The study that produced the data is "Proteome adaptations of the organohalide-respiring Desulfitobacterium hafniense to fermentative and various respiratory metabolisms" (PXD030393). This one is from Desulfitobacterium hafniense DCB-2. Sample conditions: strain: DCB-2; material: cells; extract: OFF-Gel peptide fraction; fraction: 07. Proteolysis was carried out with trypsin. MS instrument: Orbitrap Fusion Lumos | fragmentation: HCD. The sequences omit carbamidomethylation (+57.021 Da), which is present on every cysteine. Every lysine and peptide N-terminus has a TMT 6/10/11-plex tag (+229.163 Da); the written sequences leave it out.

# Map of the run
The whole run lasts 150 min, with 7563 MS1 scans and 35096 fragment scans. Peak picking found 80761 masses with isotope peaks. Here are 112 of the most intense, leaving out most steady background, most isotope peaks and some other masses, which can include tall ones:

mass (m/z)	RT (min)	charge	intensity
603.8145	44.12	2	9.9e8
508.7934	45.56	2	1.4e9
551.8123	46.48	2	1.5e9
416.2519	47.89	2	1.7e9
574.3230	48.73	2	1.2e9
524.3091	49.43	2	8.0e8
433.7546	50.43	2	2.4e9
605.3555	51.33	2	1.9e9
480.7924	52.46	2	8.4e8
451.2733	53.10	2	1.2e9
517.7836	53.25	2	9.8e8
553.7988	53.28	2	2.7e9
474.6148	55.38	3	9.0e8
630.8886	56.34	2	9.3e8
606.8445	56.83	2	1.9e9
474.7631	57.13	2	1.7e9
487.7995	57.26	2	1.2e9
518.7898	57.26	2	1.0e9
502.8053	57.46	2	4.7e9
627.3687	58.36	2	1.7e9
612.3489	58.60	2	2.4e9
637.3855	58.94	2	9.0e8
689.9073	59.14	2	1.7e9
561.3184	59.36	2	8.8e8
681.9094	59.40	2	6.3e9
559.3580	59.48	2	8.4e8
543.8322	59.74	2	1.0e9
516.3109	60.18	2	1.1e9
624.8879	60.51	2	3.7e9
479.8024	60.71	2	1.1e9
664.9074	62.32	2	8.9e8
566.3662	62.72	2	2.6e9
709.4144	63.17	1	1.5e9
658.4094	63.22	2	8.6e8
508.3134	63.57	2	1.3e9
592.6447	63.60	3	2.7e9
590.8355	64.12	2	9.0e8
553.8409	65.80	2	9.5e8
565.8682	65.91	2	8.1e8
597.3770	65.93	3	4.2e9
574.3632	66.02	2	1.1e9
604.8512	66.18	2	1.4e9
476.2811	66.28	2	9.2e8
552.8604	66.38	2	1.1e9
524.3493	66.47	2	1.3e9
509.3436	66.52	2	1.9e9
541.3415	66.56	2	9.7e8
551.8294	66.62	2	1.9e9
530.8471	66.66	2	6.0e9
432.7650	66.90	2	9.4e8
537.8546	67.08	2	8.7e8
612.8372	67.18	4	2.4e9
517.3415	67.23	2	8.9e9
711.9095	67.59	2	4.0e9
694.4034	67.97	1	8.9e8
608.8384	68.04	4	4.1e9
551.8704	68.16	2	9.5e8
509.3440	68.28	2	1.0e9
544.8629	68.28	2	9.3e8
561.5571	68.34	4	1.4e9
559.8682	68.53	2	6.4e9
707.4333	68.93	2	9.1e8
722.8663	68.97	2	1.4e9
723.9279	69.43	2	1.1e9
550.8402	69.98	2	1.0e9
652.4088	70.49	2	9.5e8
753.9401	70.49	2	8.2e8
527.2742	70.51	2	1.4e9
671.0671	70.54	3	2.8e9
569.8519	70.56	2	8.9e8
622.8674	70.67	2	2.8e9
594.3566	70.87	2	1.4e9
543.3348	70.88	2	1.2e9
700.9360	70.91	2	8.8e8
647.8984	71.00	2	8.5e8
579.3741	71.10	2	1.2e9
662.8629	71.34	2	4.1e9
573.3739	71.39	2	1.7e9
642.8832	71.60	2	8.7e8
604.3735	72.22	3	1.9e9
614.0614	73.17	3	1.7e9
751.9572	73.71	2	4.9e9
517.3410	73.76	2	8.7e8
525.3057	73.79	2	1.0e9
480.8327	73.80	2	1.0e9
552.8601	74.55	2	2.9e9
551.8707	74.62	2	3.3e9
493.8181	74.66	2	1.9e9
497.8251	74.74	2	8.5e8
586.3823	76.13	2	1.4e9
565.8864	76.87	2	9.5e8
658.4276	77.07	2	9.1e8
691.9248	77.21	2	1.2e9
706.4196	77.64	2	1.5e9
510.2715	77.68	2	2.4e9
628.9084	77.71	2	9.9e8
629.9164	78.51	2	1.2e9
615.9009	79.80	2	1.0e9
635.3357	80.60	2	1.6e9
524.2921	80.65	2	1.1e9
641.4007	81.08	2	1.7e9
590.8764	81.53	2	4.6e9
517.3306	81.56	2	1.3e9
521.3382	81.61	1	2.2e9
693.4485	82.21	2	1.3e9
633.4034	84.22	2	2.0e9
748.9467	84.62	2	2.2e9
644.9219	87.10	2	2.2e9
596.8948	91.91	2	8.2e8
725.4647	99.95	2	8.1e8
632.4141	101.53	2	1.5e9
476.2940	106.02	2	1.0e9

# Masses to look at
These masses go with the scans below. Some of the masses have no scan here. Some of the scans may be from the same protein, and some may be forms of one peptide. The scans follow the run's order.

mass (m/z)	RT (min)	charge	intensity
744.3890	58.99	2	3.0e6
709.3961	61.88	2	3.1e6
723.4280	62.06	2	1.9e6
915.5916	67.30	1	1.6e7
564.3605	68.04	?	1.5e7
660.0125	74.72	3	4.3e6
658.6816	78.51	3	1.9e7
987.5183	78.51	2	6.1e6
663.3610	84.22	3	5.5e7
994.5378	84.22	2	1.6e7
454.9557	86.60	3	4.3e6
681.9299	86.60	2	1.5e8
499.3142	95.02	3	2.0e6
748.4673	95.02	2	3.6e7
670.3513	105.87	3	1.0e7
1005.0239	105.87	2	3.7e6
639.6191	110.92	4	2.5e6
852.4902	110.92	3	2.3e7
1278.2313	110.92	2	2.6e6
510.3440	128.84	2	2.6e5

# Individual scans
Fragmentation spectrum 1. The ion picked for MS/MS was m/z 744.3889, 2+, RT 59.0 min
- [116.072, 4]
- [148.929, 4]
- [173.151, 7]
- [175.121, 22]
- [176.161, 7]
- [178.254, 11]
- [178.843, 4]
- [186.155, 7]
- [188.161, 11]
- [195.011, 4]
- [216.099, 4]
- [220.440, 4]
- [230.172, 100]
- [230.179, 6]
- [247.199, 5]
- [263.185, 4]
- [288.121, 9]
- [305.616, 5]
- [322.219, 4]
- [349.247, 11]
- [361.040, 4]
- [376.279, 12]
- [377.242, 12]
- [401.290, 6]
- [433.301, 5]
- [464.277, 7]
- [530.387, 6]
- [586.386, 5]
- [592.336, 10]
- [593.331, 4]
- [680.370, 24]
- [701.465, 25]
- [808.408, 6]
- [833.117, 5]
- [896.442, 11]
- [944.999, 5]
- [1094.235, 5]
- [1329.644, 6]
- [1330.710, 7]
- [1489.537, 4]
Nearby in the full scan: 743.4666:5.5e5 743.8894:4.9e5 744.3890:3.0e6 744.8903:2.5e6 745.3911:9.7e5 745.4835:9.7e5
Sequences that fit:
#1 FSQSESCGK (secure, 99%)
From: NADH dehydrogenase (Quinone) (Dhaf_1397, B8FNS8)
Fragment ions: 230.172 tag ion | 680.370 y4 | 377.242 b1 | 376.279 y1 | 896.442 y6 | 349.247 a1 | 592.336 b3 | 464.277 b2 | 808.408 b5 | 433.301 y2 | 593.331 y3

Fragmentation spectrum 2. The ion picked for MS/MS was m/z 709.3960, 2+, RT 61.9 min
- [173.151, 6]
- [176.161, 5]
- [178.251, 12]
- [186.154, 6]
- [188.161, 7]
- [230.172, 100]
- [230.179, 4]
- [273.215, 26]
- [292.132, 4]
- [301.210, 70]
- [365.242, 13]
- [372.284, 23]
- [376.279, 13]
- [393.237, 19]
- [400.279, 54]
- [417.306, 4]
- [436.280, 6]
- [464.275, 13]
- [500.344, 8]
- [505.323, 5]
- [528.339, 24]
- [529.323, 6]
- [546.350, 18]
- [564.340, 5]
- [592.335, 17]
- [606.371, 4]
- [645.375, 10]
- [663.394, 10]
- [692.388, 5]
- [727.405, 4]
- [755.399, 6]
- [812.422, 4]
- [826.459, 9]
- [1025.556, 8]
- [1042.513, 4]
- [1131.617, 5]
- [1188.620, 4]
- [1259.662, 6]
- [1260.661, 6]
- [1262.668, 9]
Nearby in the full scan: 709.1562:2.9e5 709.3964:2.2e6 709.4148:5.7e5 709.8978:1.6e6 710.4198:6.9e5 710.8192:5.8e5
Sequences that fit:
#1 YAQYGTEK (secure, 99%)
From: NADH dehydrogenase (Quinone) (Dhaf_1397, B8FNS8)
Fragment ions: 230.172 tag ion | 393.237 b1 | 592.335 b3 | 365.242 a1 | 376.279 y1 | 464.275 b2 | 663.394 y4 | 826.459 y5 | 1025.556 y7 | 755.399 b4 | 436.280 a2 | 564.340 a3 | 505.323 y2 | 727.405 a4 | 1042.513 b7 | 812.422 b5 | 606.371 y3

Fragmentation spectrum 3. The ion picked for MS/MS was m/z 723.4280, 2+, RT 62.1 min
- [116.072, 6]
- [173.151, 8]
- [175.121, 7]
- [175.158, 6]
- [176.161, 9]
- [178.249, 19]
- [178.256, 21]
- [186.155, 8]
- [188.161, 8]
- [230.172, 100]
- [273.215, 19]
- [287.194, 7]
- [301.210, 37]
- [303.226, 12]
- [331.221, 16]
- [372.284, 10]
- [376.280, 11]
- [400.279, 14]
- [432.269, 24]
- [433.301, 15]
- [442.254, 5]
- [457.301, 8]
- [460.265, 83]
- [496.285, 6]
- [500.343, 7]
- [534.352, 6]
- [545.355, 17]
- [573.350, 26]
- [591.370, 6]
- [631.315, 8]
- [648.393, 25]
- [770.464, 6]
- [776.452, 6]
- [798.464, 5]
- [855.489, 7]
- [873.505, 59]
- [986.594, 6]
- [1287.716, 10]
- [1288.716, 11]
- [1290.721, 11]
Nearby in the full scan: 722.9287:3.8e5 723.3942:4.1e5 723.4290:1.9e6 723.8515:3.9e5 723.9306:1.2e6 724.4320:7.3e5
Sequences that fit:
#1 TELPQGGTGK (secure, 99%)
From: Stage 0 sporulation protein A homolog (Dhaf_1567, B8FP92)
Fragment ions: 230.172 tag ion | 460.265 b2 | 873.505 y7 | 573.350 b3 | 648.393 y5 | 432.269 a2 | 545.355 a3 | 331.221 b1 | 433.301 y2 | 303.226 a1 | 376.280 y1 | 855.489 b6 | 986.594 y8 | 776.452 y6 | 770.464 a5 | 591.370 y4 | 534.352 y3 | 798.464 b5 | 442.254 b2-H2O

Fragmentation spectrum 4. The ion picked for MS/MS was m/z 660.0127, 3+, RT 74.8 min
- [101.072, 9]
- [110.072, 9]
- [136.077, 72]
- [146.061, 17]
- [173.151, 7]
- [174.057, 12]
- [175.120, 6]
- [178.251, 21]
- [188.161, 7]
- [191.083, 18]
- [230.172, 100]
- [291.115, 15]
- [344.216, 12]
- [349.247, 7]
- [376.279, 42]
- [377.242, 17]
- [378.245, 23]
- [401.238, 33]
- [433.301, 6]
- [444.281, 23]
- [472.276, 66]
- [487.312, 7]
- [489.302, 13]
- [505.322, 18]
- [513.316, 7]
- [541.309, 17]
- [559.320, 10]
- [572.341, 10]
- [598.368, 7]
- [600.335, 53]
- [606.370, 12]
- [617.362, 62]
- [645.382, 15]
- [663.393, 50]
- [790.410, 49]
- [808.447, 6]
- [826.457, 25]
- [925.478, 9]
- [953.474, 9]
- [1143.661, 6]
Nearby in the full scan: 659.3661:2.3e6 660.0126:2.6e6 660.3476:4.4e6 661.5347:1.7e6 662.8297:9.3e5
Against scan 2, the neutral mass is about 560.24 Da heavier. Shared peaks include scan 2's y1, y2, y3, y4 and y5. Shifted by that mass: that scan's b1 to 953.474 (b6 here).
Sequences that fit:
#1 NGAQW[Trp->Kynurenin]YAQYGTEK (probable, 90%)
From: NADH dehydrogenase (Quinone) (Dhaf_1397, B8FNS8)
Fragment ions: 230.172 tag ion | 136.077 imm(Y) | 472.276 b3 | 600.335 b4 | 663.393 y4 | 790.410 b5 | 376.279 y1 | 401.238 b2 | 826.457 y5 | 444.281 a3 | 505.322 y2 | 645.382 y4-H2O | 606.370 y3 | 344.216 b1 | 572.341 a4 | 925.478 a6 | 101.072 imm(Q) | 953.474 b6 | 487.312 y2-H2O | 808.447 y5-H2O

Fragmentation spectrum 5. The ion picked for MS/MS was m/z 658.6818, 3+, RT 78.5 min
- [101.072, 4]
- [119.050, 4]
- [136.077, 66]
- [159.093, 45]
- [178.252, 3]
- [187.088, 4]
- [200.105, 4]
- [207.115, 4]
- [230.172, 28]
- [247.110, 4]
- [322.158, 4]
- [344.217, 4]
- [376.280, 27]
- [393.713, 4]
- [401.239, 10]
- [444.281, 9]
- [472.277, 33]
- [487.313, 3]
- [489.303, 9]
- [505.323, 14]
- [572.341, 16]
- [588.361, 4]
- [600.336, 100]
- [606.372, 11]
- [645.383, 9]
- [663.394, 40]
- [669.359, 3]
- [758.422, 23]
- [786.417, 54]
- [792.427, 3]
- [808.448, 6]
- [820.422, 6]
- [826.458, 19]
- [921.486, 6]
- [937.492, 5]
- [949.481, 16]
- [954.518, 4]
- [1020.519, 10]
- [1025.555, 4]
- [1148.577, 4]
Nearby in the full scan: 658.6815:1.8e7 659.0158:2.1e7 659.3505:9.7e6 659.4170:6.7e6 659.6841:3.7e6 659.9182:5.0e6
Against scan 4, the neutral mass is about 3.99 Da lighter. Recurring here: scan 4's b2, b3, b4, y1, y2, y3, y4 and y5. Moved by the same mass: that scan's b5 to 786.417, b6 to 949.481.
Sequences that fit:
#1 NGAQWYAQYGTEK (secure, 99%)
From: NADH dehydrogenase (Quinone) (Dhaf_1397, B8FNS8)
Fragment ions: 600.336 b4 | 136.077 imm(Y) | 786.417 b5 | 159.093 imm(W) | 663.394 y4 | 472.277 b3 | 230.172 tag ion | 376.280 y1 | 758.422 a5 | 826.458 y5 | 949.481 b6 | 572.341 a4 | 505.323 y2 | 606.372 y3 | 401.239 b2 | 1020.519 b7 | 645.383 y4-H2O | 444.281 a3 | 921.486 a6 | 808.448 y5-H2O | 937.492 y6-NH3 | 101.072 imm(Q) | 588.361 y3-H2O | 344.217 b1 | 200.105 internal AQ | 1025.555 y7 | 954.518 y6 | 1148.577 b8 | 487.313 y2-H2O

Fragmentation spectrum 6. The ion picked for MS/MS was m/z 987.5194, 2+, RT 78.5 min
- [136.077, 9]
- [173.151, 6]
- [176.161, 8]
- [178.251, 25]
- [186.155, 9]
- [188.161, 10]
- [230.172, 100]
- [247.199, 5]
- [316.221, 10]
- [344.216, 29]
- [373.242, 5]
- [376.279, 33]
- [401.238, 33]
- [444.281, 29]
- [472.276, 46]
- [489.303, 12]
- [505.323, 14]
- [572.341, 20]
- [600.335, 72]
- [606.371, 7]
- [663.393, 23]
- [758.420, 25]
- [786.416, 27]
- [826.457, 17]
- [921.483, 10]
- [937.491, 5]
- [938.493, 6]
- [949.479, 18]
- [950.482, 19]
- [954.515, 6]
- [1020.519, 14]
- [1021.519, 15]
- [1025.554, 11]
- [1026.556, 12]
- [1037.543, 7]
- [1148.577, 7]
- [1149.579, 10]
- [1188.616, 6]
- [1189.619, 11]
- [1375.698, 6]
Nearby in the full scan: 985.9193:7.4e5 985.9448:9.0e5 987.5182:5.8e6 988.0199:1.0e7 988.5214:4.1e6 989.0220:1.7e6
Same neutral mass as scan 5, at another charge and at about the same time. The peaks in common include that scan's b8, y1, y2, y3, y4, y5, y6 and y7.
Sequences that fit:
#1 NGAQWYAQYGTEK (secure, 99%)
From: NADH dehydrogenase (Quinone) (Dhaf_1397, B8FNS8)
Fragment ions: 230.172 tag ion | 600.335 b4 | 472.276 b3 | 376.279 y1 | 401.238 b2 | 344.216 b1 | 444.281 a3 | 786.416 b5 | 758.420 a5 | 663.393 y4 | 572.341 a4 | 950.482 b6 13C | 949.479 b6 | 826.457 y5 | 1021.519 b7 13C | 505.323 y2 | 1020.519 b7 | 1026.556 y7 13C | 1025.554 y7 | 316.221 a1 | 921.483 a6 | 136.077 imm(Y) | 606.371 y3 | 1148.577 b8 | 1188.616 y8 | 954.515 y6 | 938.493 y6-NH3 13C | 937.491 y6-NH3 | 373.242 a2

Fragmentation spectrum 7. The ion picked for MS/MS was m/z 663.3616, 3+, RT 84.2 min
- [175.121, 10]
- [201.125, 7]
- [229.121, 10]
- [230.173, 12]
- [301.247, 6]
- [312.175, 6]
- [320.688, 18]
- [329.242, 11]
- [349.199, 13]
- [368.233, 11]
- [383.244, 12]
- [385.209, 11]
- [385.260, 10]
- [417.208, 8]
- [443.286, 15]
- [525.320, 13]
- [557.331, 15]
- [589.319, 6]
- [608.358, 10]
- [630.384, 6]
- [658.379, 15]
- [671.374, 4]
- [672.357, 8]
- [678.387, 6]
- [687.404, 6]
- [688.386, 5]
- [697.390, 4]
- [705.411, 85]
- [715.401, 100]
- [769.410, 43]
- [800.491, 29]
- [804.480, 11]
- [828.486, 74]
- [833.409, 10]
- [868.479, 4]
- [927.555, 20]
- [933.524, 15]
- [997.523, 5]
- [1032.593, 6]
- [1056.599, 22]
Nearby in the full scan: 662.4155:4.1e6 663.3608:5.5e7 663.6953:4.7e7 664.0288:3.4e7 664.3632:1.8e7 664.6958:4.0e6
Sequences that fit:
#1 VNNTGLVEVPM[Oxidation]GM[Oxidation]PLR (secure, 99%)
From: NADH dehydrogenase (Quinone) (Dhaf_1397, B8FNS8)
Fragment ions: 715.401 b5 | 828.486 b6 | 769.410 y7-CH4SO | 800.491 a6 | 1056.599 b8 | 927.555 b7 | 443.286 b2 | 557.331 b3 | 658.379 b4 | 525.320 y5-CH4SO | 230.173 tag ion | 368.233 y3-NH3 | 329.242 b1 | 385.209 y7-CH4SO^2 | 385.260 y3 | 175.121 y1 | 833.409 y7 | 229.121 internal VE | 672.357 y6-CH4SO | 417.208 y7^2 | 201.125 internal VE-CO | 630.384 a4 | 589.319 y5 | 687.404 a5 | 301.247 a1 | 997.523 y9-CH4SO | 868.479 y8-CH4SO | 697.390 b5-H2O

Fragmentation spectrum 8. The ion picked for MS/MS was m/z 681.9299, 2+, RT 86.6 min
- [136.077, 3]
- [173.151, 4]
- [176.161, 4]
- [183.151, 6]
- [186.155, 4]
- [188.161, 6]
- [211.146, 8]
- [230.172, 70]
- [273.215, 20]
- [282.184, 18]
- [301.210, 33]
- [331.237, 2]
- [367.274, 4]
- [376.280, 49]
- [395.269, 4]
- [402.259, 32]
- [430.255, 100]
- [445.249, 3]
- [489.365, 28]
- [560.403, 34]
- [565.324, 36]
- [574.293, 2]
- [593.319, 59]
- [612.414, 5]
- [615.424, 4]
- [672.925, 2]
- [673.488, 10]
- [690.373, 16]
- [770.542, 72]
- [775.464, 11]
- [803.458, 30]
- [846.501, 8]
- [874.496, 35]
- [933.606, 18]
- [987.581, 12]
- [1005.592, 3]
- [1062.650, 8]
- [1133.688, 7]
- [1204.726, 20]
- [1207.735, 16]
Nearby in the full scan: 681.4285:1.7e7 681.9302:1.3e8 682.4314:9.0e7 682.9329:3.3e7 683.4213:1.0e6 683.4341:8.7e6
Sequences that fit:
#1 AEYPLAIK (secure, 99%)
From: NADH dehydrogenase (Quinone) (Dhaf_1397, B8FNS8)
Fragment ions: 430.255 b2 | 770.542 y5 | 230.172 tag ion | 593.319 b3 | 376.280 y1 | 565.324 a3 | 874.496 b6 | 560.403 y3 | 301.210 b1 | 402.259 a2 | 803.458 b5 | 489.365 y2 | 273.215 a1 | 282.184 internal PLA | 933.606 y6 | 690.373 b4 | 987.581 b7 | 775.464 a5 | 673.488 y4 | 1062.650 y7 | 211.146 internal PL | 846.501 a6 | 183.151 internal PL-CO | 395.269 internal PLAI | 445.249 internal YPLA | 136.077 imm(Y) | 672.925 precursor-H2O^2

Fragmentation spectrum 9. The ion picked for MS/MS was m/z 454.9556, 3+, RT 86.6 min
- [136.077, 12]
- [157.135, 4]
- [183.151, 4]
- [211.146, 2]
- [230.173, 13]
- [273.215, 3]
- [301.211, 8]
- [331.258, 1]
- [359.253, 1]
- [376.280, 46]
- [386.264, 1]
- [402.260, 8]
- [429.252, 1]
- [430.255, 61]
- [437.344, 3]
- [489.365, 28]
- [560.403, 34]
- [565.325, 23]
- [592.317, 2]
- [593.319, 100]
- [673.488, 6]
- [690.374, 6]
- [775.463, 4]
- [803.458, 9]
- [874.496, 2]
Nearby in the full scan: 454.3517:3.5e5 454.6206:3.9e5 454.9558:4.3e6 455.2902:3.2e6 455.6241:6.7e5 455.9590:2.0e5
Same neutral mass as scan 8, at another charge and at about the same time. Recurring here: that scan's b3, b4, b5, b6, y1, y2, y3 and y4.
Sequences that fit:
#1 AEYPLAIK (secure, 99%)
From: NADH dehydrogenase (Quinone) (Dhaf_1397, B8FNS8)
Fragment ions: 593.319 b3 | 430.255 b2 | 376.280 y1 | 560.403 y3 | 489.365 y2 | 565.325 a3 | 230.173 tag ion | 136.077 imm(Y) | 803.458 b5 | 402.260 a2 | 301.211 b1 | 673.488 y4 | 690.374 b4 | 775.463 a5 | 183.151 internal PL-CO | 273.215 a1 | 874.496 b6 | 211.146 internal PL | 359.253 y1-NH3

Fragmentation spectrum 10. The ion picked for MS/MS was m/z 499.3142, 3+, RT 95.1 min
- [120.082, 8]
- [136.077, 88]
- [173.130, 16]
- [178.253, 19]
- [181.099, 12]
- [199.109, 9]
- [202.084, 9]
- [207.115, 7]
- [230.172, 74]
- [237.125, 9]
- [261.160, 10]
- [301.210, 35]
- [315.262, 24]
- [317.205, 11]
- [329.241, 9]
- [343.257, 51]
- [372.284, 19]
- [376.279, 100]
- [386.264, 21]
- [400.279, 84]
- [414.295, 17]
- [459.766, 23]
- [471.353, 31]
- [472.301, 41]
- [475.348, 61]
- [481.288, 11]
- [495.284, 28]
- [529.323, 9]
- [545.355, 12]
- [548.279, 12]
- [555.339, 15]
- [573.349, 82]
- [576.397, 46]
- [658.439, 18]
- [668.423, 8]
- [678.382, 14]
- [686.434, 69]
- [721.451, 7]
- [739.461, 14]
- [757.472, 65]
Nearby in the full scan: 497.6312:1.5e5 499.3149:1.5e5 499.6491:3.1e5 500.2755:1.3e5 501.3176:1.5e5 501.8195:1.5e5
Sequences that fit:
#1 LETLAYTVK (secure, 99%)
From: NADH dehydrogenase (Quinone) (Dhaf_1397, B8FNS8)
Fragment ions: 376.279 y1 | 136.077 imm(Y) | 573.349 b3 | 230.172 tag ion | 686.434 b4 | 757.472 b5 | 475.348 y2 | 343.257 b1 | 576.397 y3 | 472.301 b2 | 315.262 a1 | 658.439 a4 | 555.339 b3-H2O | 739.461 y4 | 545.355 a3 | 668.423 b4-H2O | 721.451 y4-H2O

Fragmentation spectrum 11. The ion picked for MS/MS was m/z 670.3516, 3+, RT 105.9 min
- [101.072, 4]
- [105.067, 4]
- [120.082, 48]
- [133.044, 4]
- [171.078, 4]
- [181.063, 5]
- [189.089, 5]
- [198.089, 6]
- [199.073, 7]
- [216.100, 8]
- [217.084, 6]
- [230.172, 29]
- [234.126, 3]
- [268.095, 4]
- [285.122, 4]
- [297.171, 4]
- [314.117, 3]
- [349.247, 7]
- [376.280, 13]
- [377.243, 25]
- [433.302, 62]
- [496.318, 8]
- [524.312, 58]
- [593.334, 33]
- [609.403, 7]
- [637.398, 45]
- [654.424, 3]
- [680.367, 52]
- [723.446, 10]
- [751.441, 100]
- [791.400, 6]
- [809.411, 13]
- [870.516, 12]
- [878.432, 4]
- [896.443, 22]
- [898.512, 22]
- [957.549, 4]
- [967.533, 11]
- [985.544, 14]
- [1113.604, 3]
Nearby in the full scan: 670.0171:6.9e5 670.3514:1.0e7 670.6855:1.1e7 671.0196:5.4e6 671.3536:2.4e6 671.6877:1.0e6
Relative to scan 1, the neutral mass is about 521.27 Da heavier. Recurring here: scan 1's b1, y1, y2, y3, y4 and y6. Moved by the same mass: that scan's b2 to 985.544 (b6 here), b3 to 1113.604 (b7 here).
Sequences that fit:
#1 FFLNFSQSESCGK (secure, 99%)
From: NADH dehydrogenase (Quinone) (Dhaf_1397, B8FNS8)
Fragment ions: 751.441 b4 | 433.302 y2 | 524.312 b2 | 680.367 y4 | 120.082 imm(F) | 637.398 b3 | 593.334 y3 | 230.172 tag ion | 377.243 b1 | 896.443 y6 | 898.512 b5 | 985.544 b6 | 809.411 y5 | 376.280 y1 | 870.516 a5 | 967.533 b6-H2O | 723.446 a4 | 496.318 a2 | 216.100 internal SQ | 199.073 internal SE-H2O | 349.247 a1 | 609.403 a3 | 198.089 internal SQ-H2O | 217.084 internal SE | 791.400 y5-H2O | 189.089 internal SE-CO | 297.171 y3^2 | 101.072 imm(Q) | 878.432 y6-H2O | 133.044 imm(C(cam)) | 957.549 a6 | 1113.604 b7

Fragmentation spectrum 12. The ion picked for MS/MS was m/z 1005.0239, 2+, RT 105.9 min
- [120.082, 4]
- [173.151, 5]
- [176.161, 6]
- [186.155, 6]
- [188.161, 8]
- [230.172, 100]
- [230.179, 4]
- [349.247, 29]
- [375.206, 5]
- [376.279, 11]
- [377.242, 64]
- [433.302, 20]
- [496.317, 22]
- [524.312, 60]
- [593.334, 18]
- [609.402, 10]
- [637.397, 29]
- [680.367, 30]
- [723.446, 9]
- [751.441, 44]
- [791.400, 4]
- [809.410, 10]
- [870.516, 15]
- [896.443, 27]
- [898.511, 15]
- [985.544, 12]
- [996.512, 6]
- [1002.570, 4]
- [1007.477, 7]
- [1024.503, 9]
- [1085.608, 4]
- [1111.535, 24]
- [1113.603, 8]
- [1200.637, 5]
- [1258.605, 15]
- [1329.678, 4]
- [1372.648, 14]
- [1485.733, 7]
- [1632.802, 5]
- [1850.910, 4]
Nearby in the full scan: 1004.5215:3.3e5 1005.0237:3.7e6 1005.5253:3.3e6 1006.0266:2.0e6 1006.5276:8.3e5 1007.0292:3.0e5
Same neutral mass as scan 11, at another charge and at about the same time. The peaks in common include scan 11's b6, b7, y1, y2, y3, y4, y5 and y6.
Sequences that fit:
#1 FFLNFSQSESCGK (secure, 99%)
From: NADH dehydrogenase (Quinone) (Dhaf_1397, B8FNS8)
Fragment ions: 230.172 tag ion | 377.242 b1 | 524.312 b2 | 751.441 b4 | 680.367 y4 | 637.397 b3 | 349.247 a1 | 896.443 y6 | 1111.535 y8 | 496.317 a2 | 433.302 y2 | 593.334 y3 | 898.511 b5 | 1258.605 y9 | 870.516 a5 | 1372.648 y10 | 985.544 b6 | 376.279 y1 | 809.410 y5 | 609.402 a3 | 1024.503 y7 | 723.446 a4 | 1113.603 b7 | 1485.733 y11 | 1007.477 y7-NH3 | 996.512 precursor-NH3^2 | 1200.637 b8 | 1632.802 y12 | 375.206 internal FLN | 1329.678 b9 | 120.082 imm(F) | 1085.608 a7 | 791.400 y5-H2O

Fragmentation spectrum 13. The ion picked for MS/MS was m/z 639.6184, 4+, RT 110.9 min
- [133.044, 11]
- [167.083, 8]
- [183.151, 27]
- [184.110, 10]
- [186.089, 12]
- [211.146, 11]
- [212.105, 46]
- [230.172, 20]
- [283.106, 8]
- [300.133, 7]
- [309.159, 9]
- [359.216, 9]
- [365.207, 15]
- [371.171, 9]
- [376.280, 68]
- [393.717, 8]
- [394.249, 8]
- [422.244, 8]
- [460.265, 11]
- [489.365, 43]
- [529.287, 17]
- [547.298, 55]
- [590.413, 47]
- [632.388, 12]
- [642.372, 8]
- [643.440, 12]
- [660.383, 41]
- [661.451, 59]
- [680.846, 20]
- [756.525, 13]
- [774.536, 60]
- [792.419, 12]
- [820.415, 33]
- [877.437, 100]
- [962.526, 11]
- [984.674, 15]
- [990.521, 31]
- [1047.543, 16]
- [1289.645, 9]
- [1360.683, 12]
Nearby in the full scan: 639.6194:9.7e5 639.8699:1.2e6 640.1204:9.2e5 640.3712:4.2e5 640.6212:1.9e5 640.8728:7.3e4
Sequences that fit:
#1 ETSLCGLGQNAPNPILATLK (secure, 99%)
From: NADH dehydrogenase (Quinone) (Dhaf_1397, B8FNS8)
Fragment ions: 877.437 b6 | 376.280 y1 | 774.536 y5 | 661.451 y4 | 547.298 b3 | 590.413 y3 | 212.105 internal PN | 489.365 y2 | 660.383 b4 | 820.415 b5 | 990.521 b7 | 183.151 internal PI-CO | 230.172 tag ion | 529.287 b3-H2O | 1047.543 b8 | 984.674 y7 | 756.525 y5-H2O | 186.089 internal GQ | 643.440 y4-H2O | 1360.683 b11 | 632.388 a4 | 792.419 a5 | 211.146 internal PI | 133.044 imm(C(cam)) | 460.265 b2 | 962.526 a7 | 184.110 internal PN-CO | 371.171 internal GQNA | 309.159 internal PNP | 1289.645 b10 | 359.216 b1 | 422.244 internal PNPI | 642.372 b4-H2O | 300.133 internal GQN

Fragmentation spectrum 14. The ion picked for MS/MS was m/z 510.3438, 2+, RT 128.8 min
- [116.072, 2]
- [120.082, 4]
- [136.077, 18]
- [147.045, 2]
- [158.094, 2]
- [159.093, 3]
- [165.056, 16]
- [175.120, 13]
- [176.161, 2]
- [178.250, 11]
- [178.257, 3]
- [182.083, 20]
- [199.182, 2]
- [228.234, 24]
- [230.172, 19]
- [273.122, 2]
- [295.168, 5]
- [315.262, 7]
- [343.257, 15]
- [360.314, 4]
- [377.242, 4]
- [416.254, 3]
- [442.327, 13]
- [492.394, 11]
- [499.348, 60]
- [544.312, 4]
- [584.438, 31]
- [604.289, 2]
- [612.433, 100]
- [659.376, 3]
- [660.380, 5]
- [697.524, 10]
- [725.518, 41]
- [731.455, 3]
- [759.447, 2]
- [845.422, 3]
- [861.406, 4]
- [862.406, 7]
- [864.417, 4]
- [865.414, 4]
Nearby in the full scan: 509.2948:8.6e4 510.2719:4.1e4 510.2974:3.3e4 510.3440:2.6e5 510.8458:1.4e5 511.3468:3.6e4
Sequences that fit:
#1 LVGLLLY (uncertain, 50%)
#2 IVGLLLY (uncertain, 50%)
From: Stage 0 sporulation protein A homolog (Dhaf_1567, B8FP92)
Fragment ions for the first candidate: 612.433 b4 | 499.348 b3 | 725.518 b5 | 584.438 a4 | 182.083 y1 | 230.172 tag ion | 136.077 imm(Y) | 343.257 b1 | 442.327 b2 | 697.524 a5 | 315.262 a1 | 295.168 y2

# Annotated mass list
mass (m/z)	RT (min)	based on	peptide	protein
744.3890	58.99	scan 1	FSQSESCGK	NADH dehydrogenase (Quinone) (B8FNS8)
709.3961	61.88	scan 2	YAQYGTEK	NADH dehydrogenase (Quinone) (B8FNS8)
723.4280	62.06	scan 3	TELPQGGTGK	Stage 0 sporulation protein A homolog (B8FP92)
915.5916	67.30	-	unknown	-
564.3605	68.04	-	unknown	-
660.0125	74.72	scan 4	NGAQW[Trp->Kynurenin]YAQYGTEK	NADH dehydrogenase (Quinone) (B8FNS8)
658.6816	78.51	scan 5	NGAQWYAQYGTEK	NADH dehydrogenase (Quinone) (B8FNS8)
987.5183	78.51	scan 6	NGAQWYAQYGTEK	NADH dehydrogenase (Quinone) (B8FNS8)
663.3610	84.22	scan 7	VNNTGLVEVPM[Oxidation]GM[Oxidation]PLR	NADH dehydrogenase (Quinone) (B8FNS8)
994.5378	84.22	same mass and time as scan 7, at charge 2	VNNTGLVEVPM[Oxidation]GM[Oxidation]PLR	NADH dehydrogenase (Quinone) (B8FNS8)
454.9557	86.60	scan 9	AEYPLAIK	NADH dehydrogenase (Quinone) (B8FNS8)
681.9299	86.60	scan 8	AEYPLAIK	NADH dehydrogenase (Quinone) (B8FNS8)
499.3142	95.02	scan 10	LETLAYTVK	NADH dehydrogenase (Quinone) (B8FNS8)
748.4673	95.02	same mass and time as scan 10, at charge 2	LETLAYTVK	NADH dehydrogenase (Quinone) (B8FNS8)
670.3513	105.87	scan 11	FFLNFSQSESCGK	NADH dehydrogenase (Quinone) (B8FNS8)
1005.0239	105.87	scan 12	FFLNFSQSESCGK	NADH dehydrogenase (Quinone) (B8FNS8)
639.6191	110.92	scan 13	ETSLCGLGQNAPNPILATLK	NADH dehydrogenase (Quinone) (B8FNS8)
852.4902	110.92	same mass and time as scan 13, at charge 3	ETSLCGLGQNAPNPILATLK	NADH dehydrogenase (Quinone) (B8FNS8)
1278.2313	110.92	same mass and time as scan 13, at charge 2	ETSLCGLGQNAPNPILATLK	NADH dehydrogenase (Quinone) (B8FNS8)
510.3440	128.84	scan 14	LVGLLLY (I or L uncertain)	Stage 0 sporulation protein A homolog (B8FP92)

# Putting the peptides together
- Scans 1, 2, 4, 5, 6, 7, 8, 9, 10, 11, 12 and 13: 8 peptides of NADH dehydrogenase (Quinone) (Dhaf_1397, B8FNS8). These scans cover residues 238-245, 335-347, 360-375, 445-457 and 488-516 of its 597 residues.
- Scans 3 and 14: 2 peptides of Stage 0 sporulation protein A homolog (Dhaf_1567, B8FP92). These scans cover residues 339-345 and 678-687 of its 1016 residues.